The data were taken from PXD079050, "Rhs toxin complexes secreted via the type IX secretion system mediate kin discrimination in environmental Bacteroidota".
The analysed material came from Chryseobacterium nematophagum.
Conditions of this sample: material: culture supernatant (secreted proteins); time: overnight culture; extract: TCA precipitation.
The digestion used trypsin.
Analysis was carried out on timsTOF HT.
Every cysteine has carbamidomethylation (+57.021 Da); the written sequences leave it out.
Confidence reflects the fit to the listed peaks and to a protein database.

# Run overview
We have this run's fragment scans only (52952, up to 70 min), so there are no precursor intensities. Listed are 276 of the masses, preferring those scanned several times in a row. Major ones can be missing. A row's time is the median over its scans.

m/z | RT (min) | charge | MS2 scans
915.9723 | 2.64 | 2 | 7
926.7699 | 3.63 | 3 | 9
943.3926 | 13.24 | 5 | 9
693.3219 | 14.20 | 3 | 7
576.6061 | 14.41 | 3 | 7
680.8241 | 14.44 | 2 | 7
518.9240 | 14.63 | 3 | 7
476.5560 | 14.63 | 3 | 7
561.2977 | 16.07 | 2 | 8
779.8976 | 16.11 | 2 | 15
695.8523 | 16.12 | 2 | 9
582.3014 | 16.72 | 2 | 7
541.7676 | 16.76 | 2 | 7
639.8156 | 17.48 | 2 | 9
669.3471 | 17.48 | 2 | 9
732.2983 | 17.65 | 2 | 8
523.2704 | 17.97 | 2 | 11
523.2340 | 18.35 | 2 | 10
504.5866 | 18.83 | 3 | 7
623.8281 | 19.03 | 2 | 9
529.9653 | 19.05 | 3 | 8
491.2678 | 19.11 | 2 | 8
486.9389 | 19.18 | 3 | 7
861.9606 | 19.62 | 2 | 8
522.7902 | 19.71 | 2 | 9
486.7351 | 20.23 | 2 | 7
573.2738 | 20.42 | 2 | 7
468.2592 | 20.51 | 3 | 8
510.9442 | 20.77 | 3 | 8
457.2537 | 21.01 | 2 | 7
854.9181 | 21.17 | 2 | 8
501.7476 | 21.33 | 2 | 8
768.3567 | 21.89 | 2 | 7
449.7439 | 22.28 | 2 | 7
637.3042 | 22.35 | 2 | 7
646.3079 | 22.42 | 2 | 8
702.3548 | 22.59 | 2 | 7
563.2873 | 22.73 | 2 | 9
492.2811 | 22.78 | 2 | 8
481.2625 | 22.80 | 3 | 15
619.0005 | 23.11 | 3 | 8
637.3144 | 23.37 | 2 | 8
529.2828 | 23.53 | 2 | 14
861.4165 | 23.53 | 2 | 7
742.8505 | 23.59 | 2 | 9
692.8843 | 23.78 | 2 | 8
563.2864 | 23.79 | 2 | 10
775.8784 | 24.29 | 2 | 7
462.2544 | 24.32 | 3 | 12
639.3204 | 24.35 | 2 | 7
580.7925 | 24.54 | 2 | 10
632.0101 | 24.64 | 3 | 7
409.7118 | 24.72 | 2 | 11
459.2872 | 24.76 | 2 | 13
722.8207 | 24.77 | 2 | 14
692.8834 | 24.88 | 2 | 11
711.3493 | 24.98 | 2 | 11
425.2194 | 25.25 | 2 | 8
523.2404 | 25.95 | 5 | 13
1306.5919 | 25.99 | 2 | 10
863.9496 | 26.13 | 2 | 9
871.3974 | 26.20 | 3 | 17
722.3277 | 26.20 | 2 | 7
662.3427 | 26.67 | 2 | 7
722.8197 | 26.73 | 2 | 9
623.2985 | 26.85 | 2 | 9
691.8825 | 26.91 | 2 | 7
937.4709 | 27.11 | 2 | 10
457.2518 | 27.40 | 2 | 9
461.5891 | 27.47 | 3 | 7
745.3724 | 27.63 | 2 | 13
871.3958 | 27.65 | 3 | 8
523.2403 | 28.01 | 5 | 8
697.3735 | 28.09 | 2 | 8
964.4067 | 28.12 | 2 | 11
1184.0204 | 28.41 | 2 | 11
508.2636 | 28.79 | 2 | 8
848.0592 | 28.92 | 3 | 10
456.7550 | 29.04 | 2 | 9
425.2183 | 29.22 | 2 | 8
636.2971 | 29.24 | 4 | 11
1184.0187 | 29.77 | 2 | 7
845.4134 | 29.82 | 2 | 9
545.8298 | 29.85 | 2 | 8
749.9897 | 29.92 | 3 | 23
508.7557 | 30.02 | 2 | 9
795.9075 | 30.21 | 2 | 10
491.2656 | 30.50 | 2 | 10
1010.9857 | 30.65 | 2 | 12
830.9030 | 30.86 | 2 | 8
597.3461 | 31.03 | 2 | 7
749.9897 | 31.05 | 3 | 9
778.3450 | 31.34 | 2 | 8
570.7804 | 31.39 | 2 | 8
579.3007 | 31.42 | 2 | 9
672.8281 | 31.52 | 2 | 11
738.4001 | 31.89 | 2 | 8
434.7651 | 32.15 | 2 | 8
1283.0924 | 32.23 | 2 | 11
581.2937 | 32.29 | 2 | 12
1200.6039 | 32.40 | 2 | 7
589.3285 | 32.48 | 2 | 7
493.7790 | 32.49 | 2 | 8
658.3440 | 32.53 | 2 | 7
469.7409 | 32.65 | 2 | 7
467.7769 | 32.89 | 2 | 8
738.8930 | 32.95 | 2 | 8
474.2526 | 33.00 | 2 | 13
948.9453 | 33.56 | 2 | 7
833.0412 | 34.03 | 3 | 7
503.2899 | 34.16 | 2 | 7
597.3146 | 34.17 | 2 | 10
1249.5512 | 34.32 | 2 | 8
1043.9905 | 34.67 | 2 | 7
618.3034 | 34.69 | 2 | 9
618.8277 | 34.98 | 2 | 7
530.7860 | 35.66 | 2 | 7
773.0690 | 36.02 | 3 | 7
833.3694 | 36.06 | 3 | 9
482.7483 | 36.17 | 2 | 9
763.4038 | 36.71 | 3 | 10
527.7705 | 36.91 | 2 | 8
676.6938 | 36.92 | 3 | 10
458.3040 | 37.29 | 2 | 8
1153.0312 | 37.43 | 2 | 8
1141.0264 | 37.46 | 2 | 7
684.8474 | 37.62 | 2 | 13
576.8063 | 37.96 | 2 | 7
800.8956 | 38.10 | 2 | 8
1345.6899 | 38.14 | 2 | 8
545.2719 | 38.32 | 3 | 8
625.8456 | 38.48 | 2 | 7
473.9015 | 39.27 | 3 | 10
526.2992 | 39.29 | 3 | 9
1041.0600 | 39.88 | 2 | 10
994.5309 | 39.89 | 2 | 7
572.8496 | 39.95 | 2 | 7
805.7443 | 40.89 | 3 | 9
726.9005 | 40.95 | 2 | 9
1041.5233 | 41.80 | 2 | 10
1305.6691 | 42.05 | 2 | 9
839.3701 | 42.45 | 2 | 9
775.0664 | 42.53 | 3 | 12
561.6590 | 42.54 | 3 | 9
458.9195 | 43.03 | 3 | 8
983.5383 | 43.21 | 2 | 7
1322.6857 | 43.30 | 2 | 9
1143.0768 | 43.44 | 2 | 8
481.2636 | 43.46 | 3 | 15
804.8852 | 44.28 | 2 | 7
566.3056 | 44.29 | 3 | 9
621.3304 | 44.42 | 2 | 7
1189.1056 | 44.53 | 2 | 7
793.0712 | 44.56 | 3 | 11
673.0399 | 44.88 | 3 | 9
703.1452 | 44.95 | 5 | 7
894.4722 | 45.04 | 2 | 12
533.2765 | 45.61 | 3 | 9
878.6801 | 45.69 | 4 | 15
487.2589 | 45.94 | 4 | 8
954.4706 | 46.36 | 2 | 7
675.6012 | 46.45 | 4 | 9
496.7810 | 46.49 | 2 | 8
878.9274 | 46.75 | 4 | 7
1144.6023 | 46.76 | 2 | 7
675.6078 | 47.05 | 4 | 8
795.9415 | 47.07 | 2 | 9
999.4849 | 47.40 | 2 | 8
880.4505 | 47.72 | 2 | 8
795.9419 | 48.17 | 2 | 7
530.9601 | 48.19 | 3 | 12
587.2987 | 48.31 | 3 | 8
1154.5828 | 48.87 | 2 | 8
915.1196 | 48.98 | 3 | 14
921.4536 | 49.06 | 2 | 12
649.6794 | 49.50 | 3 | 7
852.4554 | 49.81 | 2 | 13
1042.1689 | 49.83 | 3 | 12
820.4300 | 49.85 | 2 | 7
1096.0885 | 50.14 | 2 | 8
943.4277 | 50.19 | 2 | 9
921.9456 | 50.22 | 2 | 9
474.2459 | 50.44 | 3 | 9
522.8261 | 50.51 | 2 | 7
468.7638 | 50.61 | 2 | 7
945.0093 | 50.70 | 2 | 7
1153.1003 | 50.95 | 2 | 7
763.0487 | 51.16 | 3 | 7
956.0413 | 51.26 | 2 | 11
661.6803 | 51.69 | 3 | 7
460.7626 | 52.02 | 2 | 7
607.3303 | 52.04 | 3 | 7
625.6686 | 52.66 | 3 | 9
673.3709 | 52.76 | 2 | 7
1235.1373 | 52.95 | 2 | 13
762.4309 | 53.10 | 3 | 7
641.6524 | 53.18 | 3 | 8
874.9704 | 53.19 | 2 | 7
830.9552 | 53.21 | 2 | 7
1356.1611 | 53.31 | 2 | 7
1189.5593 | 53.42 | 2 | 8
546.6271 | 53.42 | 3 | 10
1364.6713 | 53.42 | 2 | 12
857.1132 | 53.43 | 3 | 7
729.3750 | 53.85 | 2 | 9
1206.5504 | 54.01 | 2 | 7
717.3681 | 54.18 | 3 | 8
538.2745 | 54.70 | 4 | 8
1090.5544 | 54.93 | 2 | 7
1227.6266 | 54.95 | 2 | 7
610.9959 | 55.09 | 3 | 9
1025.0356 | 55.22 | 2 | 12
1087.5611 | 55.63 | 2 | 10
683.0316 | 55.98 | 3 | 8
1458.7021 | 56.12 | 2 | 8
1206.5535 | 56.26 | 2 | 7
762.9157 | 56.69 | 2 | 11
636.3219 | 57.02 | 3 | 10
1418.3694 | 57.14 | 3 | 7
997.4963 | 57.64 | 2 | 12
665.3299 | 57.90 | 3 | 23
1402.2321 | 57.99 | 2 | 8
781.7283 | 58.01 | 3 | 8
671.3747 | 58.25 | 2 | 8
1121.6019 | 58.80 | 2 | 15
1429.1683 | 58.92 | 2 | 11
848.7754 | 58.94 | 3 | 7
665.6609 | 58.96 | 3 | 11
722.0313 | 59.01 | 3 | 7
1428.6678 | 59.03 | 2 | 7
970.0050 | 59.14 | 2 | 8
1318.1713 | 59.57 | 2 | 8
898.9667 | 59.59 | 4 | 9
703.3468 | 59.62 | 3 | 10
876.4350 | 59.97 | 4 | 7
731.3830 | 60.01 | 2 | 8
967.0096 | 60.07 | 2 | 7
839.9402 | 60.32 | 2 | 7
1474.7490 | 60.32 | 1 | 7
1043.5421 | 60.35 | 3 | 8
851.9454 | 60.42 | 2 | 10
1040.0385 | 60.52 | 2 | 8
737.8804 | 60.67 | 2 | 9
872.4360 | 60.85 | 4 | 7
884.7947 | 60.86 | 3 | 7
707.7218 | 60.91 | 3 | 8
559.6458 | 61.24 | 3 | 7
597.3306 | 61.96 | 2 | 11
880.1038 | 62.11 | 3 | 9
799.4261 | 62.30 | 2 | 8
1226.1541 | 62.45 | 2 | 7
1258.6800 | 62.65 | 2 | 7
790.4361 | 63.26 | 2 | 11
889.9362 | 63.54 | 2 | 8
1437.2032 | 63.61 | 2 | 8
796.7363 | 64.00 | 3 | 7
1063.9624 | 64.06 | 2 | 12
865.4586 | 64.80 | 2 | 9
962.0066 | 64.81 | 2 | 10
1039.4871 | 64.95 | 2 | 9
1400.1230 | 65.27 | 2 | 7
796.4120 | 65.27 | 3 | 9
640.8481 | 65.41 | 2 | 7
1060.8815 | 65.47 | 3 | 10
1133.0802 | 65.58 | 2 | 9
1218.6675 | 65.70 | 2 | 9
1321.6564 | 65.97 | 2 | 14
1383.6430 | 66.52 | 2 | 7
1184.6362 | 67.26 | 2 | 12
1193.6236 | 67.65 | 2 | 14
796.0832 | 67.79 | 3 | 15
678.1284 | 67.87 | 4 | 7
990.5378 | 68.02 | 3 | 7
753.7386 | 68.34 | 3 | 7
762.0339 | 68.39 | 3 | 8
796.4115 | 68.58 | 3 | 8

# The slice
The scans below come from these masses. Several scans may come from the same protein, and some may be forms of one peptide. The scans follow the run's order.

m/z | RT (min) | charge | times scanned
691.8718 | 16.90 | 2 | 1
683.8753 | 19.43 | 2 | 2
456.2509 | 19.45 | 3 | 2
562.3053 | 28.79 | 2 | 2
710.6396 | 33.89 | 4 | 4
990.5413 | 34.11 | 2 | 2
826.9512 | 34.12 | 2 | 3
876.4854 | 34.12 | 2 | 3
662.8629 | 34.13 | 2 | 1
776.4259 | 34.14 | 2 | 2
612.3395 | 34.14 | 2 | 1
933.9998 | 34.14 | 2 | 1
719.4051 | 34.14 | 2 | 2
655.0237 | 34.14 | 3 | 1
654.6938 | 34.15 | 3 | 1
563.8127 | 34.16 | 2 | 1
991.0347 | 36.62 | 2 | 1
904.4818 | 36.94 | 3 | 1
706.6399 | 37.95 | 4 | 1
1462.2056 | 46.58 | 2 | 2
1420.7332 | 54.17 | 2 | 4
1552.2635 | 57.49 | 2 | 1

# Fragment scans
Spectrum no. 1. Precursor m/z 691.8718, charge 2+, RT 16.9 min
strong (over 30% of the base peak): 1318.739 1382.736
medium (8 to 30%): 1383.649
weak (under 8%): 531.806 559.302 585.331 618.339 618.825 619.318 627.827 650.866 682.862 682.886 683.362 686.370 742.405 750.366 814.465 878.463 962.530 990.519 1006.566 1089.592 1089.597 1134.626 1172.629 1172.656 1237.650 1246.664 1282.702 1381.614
What each peak is:
ion	m/z
y9-NH3 2+	559.30
y10 2+	618.34
b10 2+	618.83
p-H2O 2+	682.86
p-NH3 2+	683.36
y6-CH4SO	686.37
y6	750.37
y7-CH4SO	814.47
y7	878.46
a8	962.53
b8	990.52
y8	1006.57
b9	1089.59
y9	1134.63
b10-CH4SO	1172.63
p	1382.74
Peptide matches:
1. FTQKKEEVVM(+15.99)K (confidence 90%)
From: Superoxide dismutase family protein (D1631_03185, A0A3M7TDQ3)

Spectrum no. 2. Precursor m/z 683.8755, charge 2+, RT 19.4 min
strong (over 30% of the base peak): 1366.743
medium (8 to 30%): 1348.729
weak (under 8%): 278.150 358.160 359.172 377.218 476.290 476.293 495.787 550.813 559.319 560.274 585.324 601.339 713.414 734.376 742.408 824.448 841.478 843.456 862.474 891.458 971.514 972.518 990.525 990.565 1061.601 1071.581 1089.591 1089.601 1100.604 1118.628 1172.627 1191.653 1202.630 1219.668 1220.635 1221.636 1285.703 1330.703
Compared with scan 1, the neutral mass is about 15.99 Da lighter. The peaks in common include that scan's b8 and b9. Shifted by that mass: scan 1's y6 to 734.38, y7 to 862.47, y8 to 990.57, y9 to 1118.63.
What each peak is:
ion	m/z
y2	278.15
internal-EEV	358.16
b3-H2O	359.17
y3	377.22
y4	476.29
y8 2+	495.79
y9-H2O 2+	550.81
y10-H2O 2+	601.34
y6	734.38
y7	862.47
b7	891.46
b8-H2O	972.52
b8	990.53
y8	990.57
a9	1061.60
b9-H2O	1071.58
b9	1089.59
y9-H2O	1100.60
y9	1118.63
b10-H2O	1202.63
y10	1219.67
b10	1220.64
p	1366.74
Peptide matches:
1. FTQKKEEVVMK (confidence 99%)
From: Superoxide dismutase family protein (D1631_03185, A0A3M7TDQ3)

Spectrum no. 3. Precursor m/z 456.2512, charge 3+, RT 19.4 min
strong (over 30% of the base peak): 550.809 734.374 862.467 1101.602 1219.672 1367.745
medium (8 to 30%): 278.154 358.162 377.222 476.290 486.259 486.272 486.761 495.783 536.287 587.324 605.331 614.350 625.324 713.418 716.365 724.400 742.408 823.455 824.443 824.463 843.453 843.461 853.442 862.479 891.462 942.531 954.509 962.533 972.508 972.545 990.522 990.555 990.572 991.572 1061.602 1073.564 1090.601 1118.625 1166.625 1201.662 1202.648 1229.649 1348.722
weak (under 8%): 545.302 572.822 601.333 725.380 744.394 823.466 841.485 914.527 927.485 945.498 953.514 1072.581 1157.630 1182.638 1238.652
The same neutral mass as scan 2, in a different charge state and at about the same time. Recurring here: scan 2's y3, y4, y6, y7, y8, y8 2+, y9 and y10.
What each peak is:
ion	m/z
y2	278.15
internal-EEV	358.16
y3	377.22
y4	476.29
internal-KEEV	486.26
b8-H2O 2+	486.76
y8 2+	495.78
b9-H2O 2+	536.29
b9 2+	545.30
y9-H2O 2+	550.81
y5-H2O	587.32
y10-H2O 2+	601.33
y5	605.33
y6-H2O	716.37
y6	734.37
b6-H2O	744.39
y7	862.47
b7	891.46
a8	962.53
b8-H2O	972.51
y8-H2O	972.55
b8	990.52
y8	990.57
y8 isotope	991.57
b9-NH3	1072.58
y9-NH3	1101.60
y9	1118.63
y10-H2O	1201.66
y10-NH3	1202.65
y10	1219.67
Peptide matches:
1. FTQKKEEVVMK (confidence 99%)
From: Superoxide dismutase family protein (D1631_03185, A0A3M7TDQ3)

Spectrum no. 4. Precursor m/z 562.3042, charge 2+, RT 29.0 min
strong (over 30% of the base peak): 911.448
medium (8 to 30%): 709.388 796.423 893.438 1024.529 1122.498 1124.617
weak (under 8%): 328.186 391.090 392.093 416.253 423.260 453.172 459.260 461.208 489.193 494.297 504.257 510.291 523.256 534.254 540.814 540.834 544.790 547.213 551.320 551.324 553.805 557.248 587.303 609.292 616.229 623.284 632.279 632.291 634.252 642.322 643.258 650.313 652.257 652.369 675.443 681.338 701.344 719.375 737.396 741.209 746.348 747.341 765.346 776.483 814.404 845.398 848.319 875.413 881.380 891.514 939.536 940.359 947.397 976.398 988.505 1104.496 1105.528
What each peak is:
ion	m/z
b3	328.19
y3	423.26
y4	494.30
y10-NH3 2+	504.26
y5	551.32
y6	652.37
b8	701.34
y7	709.39
y8	796.42
y9-H2O	893.44
y9	911.45
y10	1024.53
Peptide matches:
1. VIDSGTGAYLK (confidence 99%)
From: SusC/RagA family TonB-linked outer membrane protein (D1632_16910, A0A3M7L7P7)

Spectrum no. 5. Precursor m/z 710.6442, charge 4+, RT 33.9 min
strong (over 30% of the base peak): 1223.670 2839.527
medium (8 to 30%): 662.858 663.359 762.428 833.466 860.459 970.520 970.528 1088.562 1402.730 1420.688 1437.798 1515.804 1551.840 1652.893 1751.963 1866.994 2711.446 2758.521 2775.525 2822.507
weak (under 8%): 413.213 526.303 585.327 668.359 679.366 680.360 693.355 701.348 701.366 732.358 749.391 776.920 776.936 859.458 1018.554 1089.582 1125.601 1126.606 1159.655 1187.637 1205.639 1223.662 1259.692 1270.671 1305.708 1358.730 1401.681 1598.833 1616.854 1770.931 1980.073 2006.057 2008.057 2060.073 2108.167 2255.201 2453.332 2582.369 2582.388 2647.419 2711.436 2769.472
What each peak is:
ion	m/z
y3	413.21
y4	526.30
b5	585.33
y12 2+	662.86
y5	663.36
b6-CH4SO	668.36
b12-NH3 2+	693.36
b6	732.36
b13-H2O 2+	749.39
y6	762.43
y7	833.47
b7	860.46
y8	970.52
b9	1088.56
y10	1126.61
b10	1187.64
y11-H2O	1205.64
y11	1223.66
b11-H2O	1270.67
b12	1402.73
y13	1437.80
b13	1515.80
y14	1551.84
b14-H2O	1598.83
b14	1616.85
y15	1652.89
y16	1751.96
b16	1770.93
y17	1866.99
y18	1980.07
b19-H2O	2060.07
y19	2108.17
y20	2255.20
y22	2453.33
y23	2582.37
y24-CH4SO	2647.42
y24	2711.44
p	2839.53
Peptide matches:
1. KEEVVM(+15.99)KLDVTNLTPGVHAVHIHEK (confidence 90%)
From: Superoxide dismutase family protein (D1631_03185, A0A3M7TDQ3)

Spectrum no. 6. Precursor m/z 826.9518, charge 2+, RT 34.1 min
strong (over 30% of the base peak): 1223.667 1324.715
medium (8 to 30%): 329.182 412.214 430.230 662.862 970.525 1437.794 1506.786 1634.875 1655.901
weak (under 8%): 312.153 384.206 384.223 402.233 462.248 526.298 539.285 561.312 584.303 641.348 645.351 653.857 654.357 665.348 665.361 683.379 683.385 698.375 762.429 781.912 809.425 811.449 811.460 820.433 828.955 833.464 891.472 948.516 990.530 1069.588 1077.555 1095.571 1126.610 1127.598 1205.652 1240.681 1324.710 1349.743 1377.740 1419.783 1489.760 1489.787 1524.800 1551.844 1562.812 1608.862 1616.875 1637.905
Against scan 5, this peptide measures about 1186.66 Da lighter. The peaks in common include scan 5's y6, y7, y8, y10, y11, y12 2+, y13 and y14.
What each peak is:
ion	m/z
b3-NH3	312.15
b3	329.18
a4	402.23
b4-H2O	412.21
b4	430.23
internal-PGVHA	462.25
y4	526.30
internal-PGVHAV	561.31
b6	584.30
y5-H2O	645.35
y12-H2O 2+	653.86
y12-H2O 2+ isotope	654.36
y12 2+	662.86
b7-H2O	665.36
b7	683.38
y6	762.43
b8	820.43
y7	833.46
b9	891.47
y8	970.53
b10	990.53
y9	1069.59
y10	1126.61
b11	1127.60
y11-H2O	1205.65
y11	1223.67
b12	1240.68
y12	1324.71
a13	1349.74
b13	1377.74
y13-H2O	1419.78
y13	1437.79
b14-NH3	1489.76
b14	1506.79
y14	1551.84
Peptide matches:
1. TNLTPGVHAVHIHEK (confidence 99%)
From: Superoxide dismutase family protein (D1631_03185, A0A3M7TDQ3)

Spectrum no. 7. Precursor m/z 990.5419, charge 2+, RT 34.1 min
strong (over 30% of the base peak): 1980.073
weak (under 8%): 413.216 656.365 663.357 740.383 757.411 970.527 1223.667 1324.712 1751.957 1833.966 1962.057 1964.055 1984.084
Compared with scan 6, the neutral mass is about 327.18 Da heavier. Recurring here: that scan's y8, y11 and y12. Moved by the same mass: that scan's b3 to 656.37 (b6 here), b4 to 757.41 (b7 here), b14 to 1833.97 (b17 here).
What each peak is:
ion	m/z
y3	413.22
b6	656.37
y5	663.36
b7-NH3	740.38
b7	757.41
y8	970.53
y11	1223.67
y12	1324.71
y16	1751.96
b17	1833.97
p	1980.07
Peptide matches:
1. LDVTNLTPGVHAVHIHEK (confidence 90%)
From: Superoxide dismutase family protein (D1631_03185, A0A3M7TDQ3)

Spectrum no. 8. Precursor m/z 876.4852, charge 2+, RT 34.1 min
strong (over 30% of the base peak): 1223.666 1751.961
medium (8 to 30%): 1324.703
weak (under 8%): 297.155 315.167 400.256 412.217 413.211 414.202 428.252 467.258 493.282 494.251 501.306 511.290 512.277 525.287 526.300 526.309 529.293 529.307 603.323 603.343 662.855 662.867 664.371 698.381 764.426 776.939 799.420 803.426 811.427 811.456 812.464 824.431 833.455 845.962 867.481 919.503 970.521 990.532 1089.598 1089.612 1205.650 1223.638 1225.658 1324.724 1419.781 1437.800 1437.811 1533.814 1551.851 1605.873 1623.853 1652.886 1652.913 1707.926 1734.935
Against scan 6, the neutral mass is about 99.07 Da heavier. Shared peaks include that scan's y4, y7, y8, y11, y12, y12 2+, y13 and y14. Moved by the same mass: scan 6's b3 to 428.25 (b4 here), b4 to 529.29 (b5 here), b8 to 919.50 (b9 here), b9 to 990.53 (b10 here), b10 to 1089.61 (b11 here).
What each peak is:
ion	m/z
b3-H2O	297.16
b3	315.17
a4	400.26
y3	413.21
b4	428.25
a5	501.31
b5-H2O	511.29
b5-NH3	512.28
y4	526.30
b5	529.29
y11-H2O 2+	603.32
y12 2+	662.86
b8-H2O	764.43
b15 2+	803.43
y7	833.46
p-H2O 2+	867.48
b9	919.50
y8	970.52
b10	990.53
b11	1089.61
y11-H2O	1205.65
y11	1223.67
y12	1324.70
y13-H2O	1419.78
y13	1437.80
y14-H2O	1533.81
y14	1551.85
b15	1605.87
y15	1652.89
p	1751.96
Peptide matches:
1. VTNLTPGVHAVHIHEK (confidence 99%)
From: Superoxide dismutase family protein (D1631_03185, A0A3M7TDQ3)

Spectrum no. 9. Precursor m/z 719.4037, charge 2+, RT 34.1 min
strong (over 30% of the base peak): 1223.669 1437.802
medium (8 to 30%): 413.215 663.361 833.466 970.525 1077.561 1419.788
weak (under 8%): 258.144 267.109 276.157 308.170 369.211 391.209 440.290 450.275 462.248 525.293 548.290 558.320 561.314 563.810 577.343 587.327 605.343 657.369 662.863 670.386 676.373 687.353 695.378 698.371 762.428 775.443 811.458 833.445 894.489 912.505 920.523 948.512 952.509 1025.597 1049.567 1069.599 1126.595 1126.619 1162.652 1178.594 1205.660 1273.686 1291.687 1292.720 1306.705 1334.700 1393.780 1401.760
Against scan 6, the neutral mass is about 215.10 Da lighter. Shared peaks include that scan's y6, y7, y8, y9, y10, y11 and y12 2+. Moved by the same mass: scan 6's b6 to 369.21 (b4 here), b8 to 605.34 (b6 here), b9 to 676.37 (b7 here), b10 to 775.44 (b8 here), b11 to 912.51 (b9 here).
What each peak is:
ion	m/z
y2-H2O	258.14
internal-HE	267.11
y2	276.16
internal-VHA	308.17
b4	369.21
internal-PGVH	391.21
y3	413.22
b5-H2O	450.28
internal-PGVHA	462.25
internal-PGVHAV	561.31
y10 2+	563.81
a6	577.34
b6-H2O	587.33
b6	605.34
y12 2+	662.86
y5	663.36
b7	676.37
y6	762.43
b8	775.44
y7	833.47
b9-H2O	894.49
b9	912.51
y8-H2O	952.51
y8	970.53
b10	1025.60
y9	1069.60
y10	1126.62
b11	1162.65
y11-H2O	1205.66
y11	1223.67
b12-H2O	1273.69
b12	1291.69
y12-H2O	1306.71
p	1437.80
Peptide matches:
1. LTPGVHAVHIHEK (confidence 99%)
From: Superoxide dismutase family protein (D1631_03185, A0A3M7TDQ3)

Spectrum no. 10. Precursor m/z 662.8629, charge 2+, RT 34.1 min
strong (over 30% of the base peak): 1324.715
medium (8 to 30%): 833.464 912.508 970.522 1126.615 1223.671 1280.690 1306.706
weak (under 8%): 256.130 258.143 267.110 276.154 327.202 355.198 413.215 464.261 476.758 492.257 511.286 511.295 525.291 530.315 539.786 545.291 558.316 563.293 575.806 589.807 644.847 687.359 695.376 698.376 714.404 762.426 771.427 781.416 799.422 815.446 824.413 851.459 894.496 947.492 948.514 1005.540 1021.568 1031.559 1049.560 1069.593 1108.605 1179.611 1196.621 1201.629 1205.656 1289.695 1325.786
Against scan 9, the neutral mass is about 113.08 Da lighter. The peaks in common include scan 9's y2, y3, y6, y7, y8, y9, y10 and y11. Shifted by that mass: that scan's b4 to 256.13 (b3 here), b6 to 492.26 (b5 here), b7 to 563.29 (b6 here), b9 to 799.42 (b8 here), b10 to 912.51 (b9 here).
What each peak is:
ion	m/z
b3	256.13
y2-H2O	258.14
internal-HE	267.11
y2	276.15
a4	327.20
b4	355.20
y3	413.22
a5	464.26
y8-H2O 2+	476.76
b5	492.26
b10 2+	525.29
b6	563.29
b11 2+	589.81
y6	762.43
a8	771.43
b8-H2O	781.42
b8	799.42
y7-H2O	815.45
y7	833.46
b9-H2O	894.50
b9	912.51
y8	970.52
a10	1021.57
b10-H2O	1031.56
b10	1049.56
y9	1069.59
y10-H2O	1108.61
y10	1126.62
y11-H2O	1205.66
y11	1223.67
p	1324.72
Peptide matches:
1. TPGVHAVHIHEK (confidence 99%)
From: Superoxide dismutase family protein (D1631_03185, A0A3M7TDQ3)

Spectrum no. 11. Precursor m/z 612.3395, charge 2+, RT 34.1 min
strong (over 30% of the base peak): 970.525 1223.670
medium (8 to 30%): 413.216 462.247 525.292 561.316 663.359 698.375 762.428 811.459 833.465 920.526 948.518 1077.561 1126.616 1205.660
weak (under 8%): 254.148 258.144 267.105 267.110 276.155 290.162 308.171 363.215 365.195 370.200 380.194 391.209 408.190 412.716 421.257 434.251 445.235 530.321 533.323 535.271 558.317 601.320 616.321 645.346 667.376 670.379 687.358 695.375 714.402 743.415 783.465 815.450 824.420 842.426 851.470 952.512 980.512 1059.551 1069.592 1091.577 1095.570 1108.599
Relative to scan 10, the neutral mass is about 101.05 Da lighter. Shared peaks include scan 10's y2, y3, y6, y7, y8, y9 and y10. Moved by the same mass: that scan's b4 to 254.15 (b3 here), b5 to 391.21 (b4 here), b6 to 462.25 (b5 here), b8 to 698.38 (b7 here), b9 to 811.46 (b8 here).
What each peak is:
ion	m/z
b3	254.15
y2-H2O	258.14
internal-HE	267.11
y2	276.16
internal-VHA	308.17
a4	363.22
internal-GVHA	365.20
internal-IHE	380.19
b4	391.21
y3	413.22
internal-AVHI	421.26
a5	434.25
internal-HAVH	445.24
b5	462.25
a6	533.32
b6	561.32
y5-H2O	645.35
y5	663.36
a7	670.38
b7	698.38
y6	762.43
a8	783.47
b8	811.46
y7-H2O	815.45
y7	833.47
a9	920.53
b9	948.52
y8-H2O	952.51
y8	970.53
b10-H2O	1059.55
y9	1069.59
b10	1077.56
y10-H2O	1108.60
y10	1126.62
p	1223.67
Peptide matches:
1. PGVHAVHIHEK (confidence 99%)
From: Superoxide dismutase family protein (D1631_03185, A0A3M7TDQ3)

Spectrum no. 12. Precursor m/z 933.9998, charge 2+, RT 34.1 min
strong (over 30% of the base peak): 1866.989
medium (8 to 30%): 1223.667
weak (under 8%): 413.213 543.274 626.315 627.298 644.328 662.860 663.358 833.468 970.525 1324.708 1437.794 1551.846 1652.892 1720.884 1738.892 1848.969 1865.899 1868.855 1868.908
Relative to scan 7, this peptide measures about 113.08 Da lighter. Recurring here: scan 7's y3, y5, y8, y11 and y12. Shifted by that mass: scan 7's b6 to 543.27 (b5 here), b7 to 644.33 (b6 here), b17 to 1720.88 (b16 here).
What each peak is:
ion	m/z
y3	413.21
b5	543.27
b6-H2O	626.32
b6-NH3	627.30
b6	644.33
y12 2+	662.86
y5	663.36
y7	833.47
y8	970.53
y11	1223.67
y12	1324.71
y13	1437.79
y14	1551.85
y15	1652.89
b16	1720.88
p	1866.99
Peptide matches:
1. DVTNLTPGVHAVHIHEK (confidence 99%)
From: Superoxide dismutase family protein (D1631_03185, A0A3M7TDQ3)

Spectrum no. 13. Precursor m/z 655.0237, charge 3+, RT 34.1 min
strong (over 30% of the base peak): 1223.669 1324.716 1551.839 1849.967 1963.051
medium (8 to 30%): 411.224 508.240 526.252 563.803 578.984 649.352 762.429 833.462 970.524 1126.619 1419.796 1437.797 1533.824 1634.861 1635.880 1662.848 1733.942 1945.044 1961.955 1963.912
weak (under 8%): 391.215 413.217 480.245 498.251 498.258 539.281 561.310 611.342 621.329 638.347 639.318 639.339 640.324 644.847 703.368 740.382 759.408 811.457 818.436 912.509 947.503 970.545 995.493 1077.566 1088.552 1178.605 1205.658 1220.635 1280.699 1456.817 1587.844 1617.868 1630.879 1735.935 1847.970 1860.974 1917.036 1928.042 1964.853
Relative to scan 7, this peptide measures about 17.02 Da lighter. Recurring here: scan 7's y3, y8, y11 and y12. Moved by the same mass: that scan's b6 to 639.34, b7 to 740.38.
What each peak is:
ion	m/z
b4-H2O	411.22
y3	413.22
a5	498.26
b5-H2O	508.24
b5	526.25
y10 2+	563.80
y16 3+	578.98
a6	611.34
b6-H2O	621.33
b6	639.34
p-NH3 3+	649.35
b7	740.38
y14-NH3 2+	759.41
y6	762.43
y15 2+	818.44
y7	833.46
y8	970.52
y10	1126.62
y11-H2O	1205.66
y11	1223.67
y12	1324.72
y13-H2O	1419.80
y13	1437.80
b15-NH3	1533.82
y15-H2O	1617.87
y15	1635.88
y17	1849.97
p	1963.05
Peptide matches:
1. LDVTN(-17.03)LTPGVHAVHIHEK (confidence 75%)
From: Superoxide dismutase family protein (D1631_03185, A0A3M7TDQ3), if the peptide is right

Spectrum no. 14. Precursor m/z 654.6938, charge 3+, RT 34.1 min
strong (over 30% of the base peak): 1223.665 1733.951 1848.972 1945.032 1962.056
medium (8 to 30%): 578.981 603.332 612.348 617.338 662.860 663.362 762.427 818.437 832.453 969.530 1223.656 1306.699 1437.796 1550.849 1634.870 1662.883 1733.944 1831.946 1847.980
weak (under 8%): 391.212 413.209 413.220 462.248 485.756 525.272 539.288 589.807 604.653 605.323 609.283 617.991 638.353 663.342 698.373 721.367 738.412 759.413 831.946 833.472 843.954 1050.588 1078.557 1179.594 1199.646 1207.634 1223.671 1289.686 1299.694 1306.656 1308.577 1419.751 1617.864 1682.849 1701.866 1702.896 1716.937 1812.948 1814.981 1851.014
Compared with scan 7, the neutral mass is about 18.01 Da lighter. Recurring here: scan 7's y3, y5 and y11. Shifted by that mass: that scan's b6 to 638.35, y16 to 1733.94.
What each peak is:
ion	m/z
internal-PGVH	391.21
y3	413.22
internal-PGVHA	462.25
y8 2+	485.76
b5	525.27
y11-H2O 2+	603.33
y11 2+	612.35
b6	638.35
y12 2+	662.86
y5	663.36
y6	762.43
b8-H2O	818.44
y7	833.47
b16 2+	843.95
y11	1223.67
b13	1299.69
y12-H2O	1306.70
b14-NH3	1419.75
y13	1437.80
y15-NH3	1617.86
y15	1634.87
y16-NH3	1716.94
y16	1733.94
y17-NH3	1831.95
y17	1848.97
p	1962.06
Peptide matches:
1. LDVT(-18.01)NLTPGVHAVHIHEK (confidence 65%)
2. LD(-18.01)VTNLTPGVHAVHIHEK (confidence 20%)
These differ only in where the modification sits.
From: Superoxide dismutase family protein (D1631_03185, A0A3M7TDQ3)

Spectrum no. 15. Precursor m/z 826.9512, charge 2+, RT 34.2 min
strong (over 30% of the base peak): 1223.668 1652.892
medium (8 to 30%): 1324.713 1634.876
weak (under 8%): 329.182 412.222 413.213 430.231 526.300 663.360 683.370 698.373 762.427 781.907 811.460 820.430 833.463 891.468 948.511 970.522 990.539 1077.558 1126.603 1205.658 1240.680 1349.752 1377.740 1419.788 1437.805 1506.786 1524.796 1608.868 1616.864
Same precursor as scan 6 and at about the same time. The peaks in common include scan 6's y4, y6, y7, y8, y10, y11, y12 and y13.
What each peak is:
ion	m/z
b3	329.18
b4-H2O	412.22
y3	413.21
b4	430.23
y4	526.30
y5	663.36
b7	683.37
y6	762.43
b8	820.43
y7	833.46
b9	891.47
y8	970.52
b10	990.54
y10	1126.60
y11-H2O	1205.66
y11	1223.67
b12	1240.68
y12	1324.71
a13	1349.75
b13	1377.74
y13-H2O	1419.79
y13	1437.81
b14	1506.79
p	1652.89
Peptide matches:
1. TNLTPGVHAVHIHEK (confidence 99%)
From: Superoxide dismutase family protein (D1631_03185, A0A3M7TDQ3)

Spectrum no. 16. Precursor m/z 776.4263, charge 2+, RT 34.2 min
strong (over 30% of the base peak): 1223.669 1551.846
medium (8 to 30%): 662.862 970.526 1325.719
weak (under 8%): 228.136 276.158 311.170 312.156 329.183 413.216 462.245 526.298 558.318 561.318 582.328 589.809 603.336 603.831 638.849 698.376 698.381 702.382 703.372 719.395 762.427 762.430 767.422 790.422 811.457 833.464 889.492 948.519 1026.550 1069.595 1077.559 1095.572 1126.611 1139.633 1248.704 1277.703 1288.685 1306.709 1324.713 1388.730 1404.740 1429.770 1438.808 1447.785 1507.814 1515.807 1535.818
Compared with scan 15, this peptide measures about 101.05 Da lighter. Shared peaks include that scan's y3, y4, y6, y7, y8, y10, y11 and y12. Moved by the same mass: scan 15's b3 to 228.14 (b2 here), b4 to 329.18 (b3 here), b7 to 582.33 (b6 here), b9 to 790.42 (b8 here), b10 to 889.49 (b9 here).
What each peak is:
ion	m/z
b2	228.14
y2	276.16
b3-H2O	311.17
b3-NH3	312.16
b3	329.18
y3	413.22
internal-PGVHA	462.25
y4	526.30
b11-H2O 2+	561.32
b6	582.33
y11-H2O 2+	603.34
y11-NH3 2+	603.83
b12 2+	638.85
y12 2+	662.86
b13 2+	703.37
y6	762.43
p-H2O 2+	767.42
b8	790.42
y7	833.46
b9	889.49
y8	970.53
b10	1026.55
y9	1069.60
y10	1126.61
b11	1139.63
y11	1223.67
y12-H2O	1306.71
y12	1324.71
p	1551.85
Peptide matches:
1. NLTPGVHAVHIHEK (confidence 99%)
From: Superoxide dismutase family protein (D1631_03185, A0A3M7TDQ3)

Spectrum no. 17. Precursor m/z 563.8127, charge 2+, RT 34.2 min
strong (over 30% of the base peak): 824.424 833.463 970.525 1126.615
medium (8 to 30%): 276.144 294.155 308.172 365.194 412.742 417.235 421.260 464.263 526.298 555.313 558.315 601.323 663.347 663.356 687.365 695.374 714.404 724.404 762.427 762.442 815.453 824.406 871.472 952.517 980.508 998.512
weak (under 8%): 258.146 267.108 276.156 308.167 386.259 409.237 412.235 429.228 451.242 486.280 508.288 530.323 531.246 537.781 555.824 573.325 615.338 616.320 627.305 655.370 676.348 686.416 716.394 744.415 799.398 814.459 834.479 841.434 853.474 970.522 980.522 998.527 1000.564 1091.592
Against scan 11, this peptide measures about 97.05 Da lighter. Recurring here: scan 11's y2, y5, y6, y7 and y8. Shifted by that mass: that scan's b4 to 294.16 (b3 here), b5 to 365.19 (b4 here), b6 to 464.26 (b5 here), b7 to 601.32 (b6 here), b8 to 714.40 (b7 here).
What each peak is:
ion	m/z
y2-H2O	258.15
b3-H2O	276.14
y2	276.16
b3	294.16
internal-VHA	308.17
b4	365.19
y7 2+	417.24
b5	464.26
y4-H2O	508.29
y4	526.30
a6	573.33
b6	601.32
y5	663.36
b7	714.40
y6-H2O	744.42
y6	762.43
y7-H2O	815.45
y7	833.46
y8-H2O	952.52
y8	970.52
b9	980.51
p	1126.62
Peptide matches:
1. GVHAVHIHEK (confidence 99%)
From: Superoxide dismutase family protein (D1631_03185, A0A3M7TDQ3)

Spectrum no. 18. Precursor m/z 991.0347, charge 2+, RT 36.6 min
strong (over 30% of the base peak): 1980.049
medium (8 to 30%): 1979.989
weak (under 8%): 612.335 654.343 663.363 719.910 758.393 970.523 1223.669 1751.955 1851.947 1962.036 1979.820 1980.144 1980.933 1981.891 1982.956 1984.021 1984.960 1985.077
What each peak is:
ion	m/z
y11 2+	612.34
y12-NH3 2+	654.34
y5	663.36
b7	758.39
y8	970.52
y11	1223.67
Peptide matches:
1. LDVTN(+0.98)LTPGVHAVHIHEK (confidence 40%)
2. LDVTNLTPGVHAVHIHEK with an M+1 precursor (confidence 5%)
The extra dalton could be deamidation or an isotope peak.
From: Superoxide dismutase family protein (D1631_03185, A0A3M7TDQ3), if the peptide is right

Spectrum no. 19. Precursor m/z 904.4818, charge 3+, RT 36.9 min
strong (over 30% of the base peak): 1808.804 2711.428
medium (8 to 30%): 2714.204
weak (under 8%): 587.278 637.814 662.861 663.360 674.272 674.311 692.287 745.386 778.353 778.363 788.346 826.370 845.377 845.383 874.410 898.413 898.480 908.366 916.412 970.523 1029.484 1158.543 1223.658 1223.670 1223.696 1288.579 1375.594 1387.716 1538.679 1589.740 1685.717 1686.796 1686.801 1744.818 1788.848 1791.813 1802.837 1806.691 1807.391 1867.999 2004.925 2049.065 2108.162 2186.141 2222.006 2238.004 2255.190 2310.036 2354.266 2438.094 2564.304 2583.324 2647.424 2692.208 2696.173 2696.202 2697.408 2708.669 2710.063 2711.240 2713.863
Compared with scan 5, this peptide measures about 128.12 Da lighter. The peaks in common include scan 5's y5, y8, y11, y12 2+, y19 and y20.
What each peak is:
ion	m/z
b11 2+	637.81
y12 2+	662.86
y5	663.36
p-H2O 3+	898.48
y8	970.52
y11	1223.67
b12	1387.72
b19	2049.07
y19	2108.16
b20	2186.14
y20	2255.19
y21	2354.27
p	2711.43
Peptide matches:
1. EEVVM(+15.99)KLDVTNLTPGVHAVHIHEK (confidence 90%)
From: Superoxide dismutase family protein (D1631_03185, A0A3M7TDQ3)

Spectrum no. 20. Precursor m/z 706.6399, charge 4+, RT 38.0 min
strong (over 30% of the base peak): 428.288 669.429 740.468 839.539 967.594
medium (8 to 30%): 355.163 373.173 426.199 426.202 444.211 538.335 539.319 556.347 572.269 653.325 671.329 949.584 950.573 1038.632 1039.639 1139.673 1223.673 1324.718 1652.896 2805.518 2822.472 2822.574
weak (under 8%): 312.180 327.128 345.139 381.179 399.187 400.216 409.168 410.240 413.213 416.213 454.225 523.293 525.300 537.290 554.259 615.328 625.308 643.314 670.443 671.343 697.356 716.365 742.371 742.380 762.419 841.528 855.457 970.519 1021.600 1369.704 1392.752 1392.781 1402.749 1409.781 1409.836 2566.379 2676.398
Relative to scan 5, this peptide measures about 16.02 Da lighter. Recurring here: that scan's y3, y6, y8, y11 and y15. Shifted by that mass: scan 5's y23 to 2566.38.
What each peak is:
ion	m/z
y3	413.21
b6	716.37
y6	762.42
y8	970.52
y11	1223.67
y12	1324.72
b12-NH3	1369.70
y15	1652.90
y23	2566.38
Peptide matches:
1. KEEVVMKLDVTNLTPGVHAVHIHEK (confidence 90%)
From: Superoxide dismutase family protein (D1631_03185, A0A3M7TDQ3)

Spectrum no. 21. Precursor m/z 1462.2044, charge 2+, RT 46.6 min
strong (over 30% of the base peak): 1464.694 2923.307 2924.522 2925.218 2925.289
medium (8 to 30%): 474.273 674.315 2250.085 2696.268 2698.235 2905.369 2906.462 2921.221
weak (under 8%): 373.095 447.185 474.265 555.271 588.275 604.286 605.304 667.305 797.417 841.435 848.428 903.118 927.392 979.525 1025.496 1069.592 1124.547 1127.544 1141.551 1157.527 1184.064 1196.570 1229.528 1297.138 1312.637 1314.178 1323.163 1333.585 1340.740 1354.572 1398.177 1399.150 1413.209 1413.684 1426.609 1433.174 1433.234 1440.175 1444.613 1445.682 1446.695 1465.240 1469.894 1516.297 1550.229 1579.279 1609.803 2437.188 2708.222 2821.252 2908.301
What each peak is:
ion	m/z
y4	474.27
y5-NH3	588.28
y5	605.30
b6	674.32
y8	848.43
b11	1141.55
y11	1196.57
y22	2250.09
y26	2696.27
Peptide matches:
1. NLPYADPEAGLSSGNLQGYQSGVMPTTR (confidence 90%)
From: SusC/RagA family TonB-linked outer membrane protein (D1632_16910, A0A3M7L7P7)

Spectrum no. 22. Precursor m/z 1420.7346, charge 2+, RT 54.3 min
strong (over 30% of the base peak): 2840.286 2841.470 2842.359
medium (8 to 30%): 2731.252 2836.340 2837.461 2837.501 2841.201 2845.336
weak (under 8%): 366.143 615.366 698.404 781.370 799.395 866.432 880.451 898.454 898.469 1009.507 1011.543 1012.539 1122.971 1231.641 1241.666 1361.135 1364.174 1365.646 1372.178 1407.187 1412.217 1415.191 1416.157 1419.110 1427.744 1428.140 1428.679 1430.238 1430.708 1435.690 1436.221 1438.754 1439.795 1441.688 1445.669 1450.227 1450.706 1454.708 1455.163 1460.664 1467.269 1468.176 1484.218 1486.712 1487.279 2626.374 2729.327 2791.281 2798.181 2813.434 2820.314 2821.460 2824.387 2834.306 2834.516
What each peak is:
ion	m/z
y5	615.37
b9-H2O	781.37
b9	799.40
b10-H2O	880.45
b10	898.47
y9	1009.51
b11	1011.54
y19-H2O 2+	1012.54
p-NH3 2+	1412.22
y13-H2O	1445.67
Peptide matches:
1. NTLADGGGIVLPGVIQNPDGSYSINNVR (confidence 60%)
From: SusC/RagA family TonB-linked outer membrane protein (D1632_16910, A0A3M7L7P7), if the peptide is right

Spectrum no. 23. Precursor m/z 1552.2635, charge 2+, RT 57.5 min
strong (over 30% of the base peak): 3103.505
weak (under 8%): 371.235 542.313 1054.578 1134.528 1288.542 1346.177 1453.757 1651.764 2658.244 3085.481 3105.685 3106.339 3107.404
What each peak is:
ion	m/z
y3	371.24
y5	542.31
y10	1054.58
b15	1651.76
p	3103.51
Peptide matches:
1. VFSLDQSYGYGTGLYPDSVGLNDLGNPVR (confidence 60%)
From: SusC/RagA family TonB-linked outer membrane protein (D1632_16910, A0A3M7L7P7), if the peptide is right

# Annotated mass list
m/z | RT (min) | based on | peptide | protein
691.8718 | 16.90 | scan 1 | FTQKKEEVVM(+15.99)K | Superoxide dismutase family protein (A0A3M7TDQ3)
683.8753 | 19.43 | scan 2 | FTQKKEEVVMK | Superoxide dismutase family protein (A0A3M7TDQ3)
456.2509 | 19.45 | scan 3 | FTQKKEEVVMK | Superoxide dismutase family protein (A0A3M7TDQ3)
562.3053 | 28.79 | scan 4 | VIDSGTGAYLK | SusC/RagA family TonB-linked outer membrane protein (A0A3M7L7P7)
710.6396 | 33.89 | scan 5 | KEEVVM(+15.99)KLDVTNLTPGVHAVHIHEK | Superoxide dismutase family protein (A0A3M7TDQ3)
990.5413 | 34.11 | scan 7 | LDVTNLTPGVHAVHIHEK | Superoxide dismutase family protein (A0A3M7TDQ3)
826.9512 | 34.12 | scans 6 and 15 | TNLTPGVHAVHIHEK | Superoxide dismutase family protein (A0A3M7TDQ3)
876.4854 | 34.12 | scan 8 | VTNLTPGVHAVHIHEK | Superoxide dismutase family protein (A0A3M7TDQ3)
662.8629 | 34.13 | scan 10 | TPGVHAVHIHEK | Superoxide dismutase family protein (A0A3M7TDQ3)
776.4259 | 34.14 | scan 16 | NLTPGVHAVHIHEK | Superoxide dismutase family protein (A0A3M7TDQ3)
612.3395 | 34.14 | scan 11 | PGVHAVHIHEK | Superoxide dismutase family protein (A0A3M7TDQ3)
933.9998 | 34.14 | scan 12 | DVTNLTPGVHAVHIHEK | Superoxide dismutase family protein (A0A3M7TDQ3)
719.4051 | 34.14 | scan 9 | LTPGVHAVHIHEK | Superoxide dismutase family protein (A0A3M7TDQ3)
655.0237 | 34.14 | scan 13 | LDVTN(-17.03)LTPGVHAVHIHEK (uncertain) | Superoxide dismutase family protein (A0A3M7TDQ3), if the peptide is right
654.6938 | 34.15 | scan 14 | LDVT(-18.01)NLTPGVHAVHIHEK (site uncertain) | Superoxide dismutase family protein (A0A3M7TDQ3)
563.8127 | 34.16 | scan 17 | GVHAVHIHEK | Superoxide dismutase family protein (A0A3M7TDQ3)
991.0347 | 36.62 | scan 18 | LDVTN(+0.98)LTPGVHAVHIHEK (only a guess) | Superoxide dismutase family protein (A0A3M7TDQ3), if the peptide is right
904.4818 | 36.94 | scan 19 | EEVVM(+15.99)KLDVTNLTPGVHAVHIHEK | Superoxide dismutase family protein (A0A3M7TDQ3)
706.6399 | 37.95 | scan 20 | KEEVVMKLDVTNLTPGVHAVHIHEK | Superoxide dismutase family protein (A0A3M7TDQ3)
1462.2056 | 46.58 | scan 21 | NLPYADPEAGLSSGNLQGYQSGVMPTTR | SusC/RagA family TonB-linked outer membrane protein (A0A3M7L7P7)
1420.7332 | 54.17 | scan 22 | NTLADGGGIVLPGVIQNPDGSYSINNVR (uncertain) | SusC/RagA family TonB-linked outer membrane protein (A0A3M7L7P7), if the peptide is right
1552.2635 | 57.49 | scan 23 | VFSLDQSYGYGTGLYPDSVGLNDLGNPVR (uncertain) | SusC/RagA family TonB-linked outer membrane protein (A0A3M7L7P7), if the peptide is right

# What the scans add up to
- Scans 1, 2, 3, 5, 6, 7, 8, 9, 10, 11, 12, 14, 15, 16, 17, 19 and 20: 12 peptides of Superoxide dismutase family protein (D1631_03185, A0A3M7TDQ3). These scans cover residues 41-69 of its 167 residues. Scans 13 and 18 may belong here too.
- Scans 4 and 21: 2 peptides of SusC/RagA family TonB-linked outer membrane protein (D1632_16910, A0A3M7L7P7). These scans cover residues 809-819 and 982-1009 of its 1019 residues. Scans 22 and 23 may belong here too.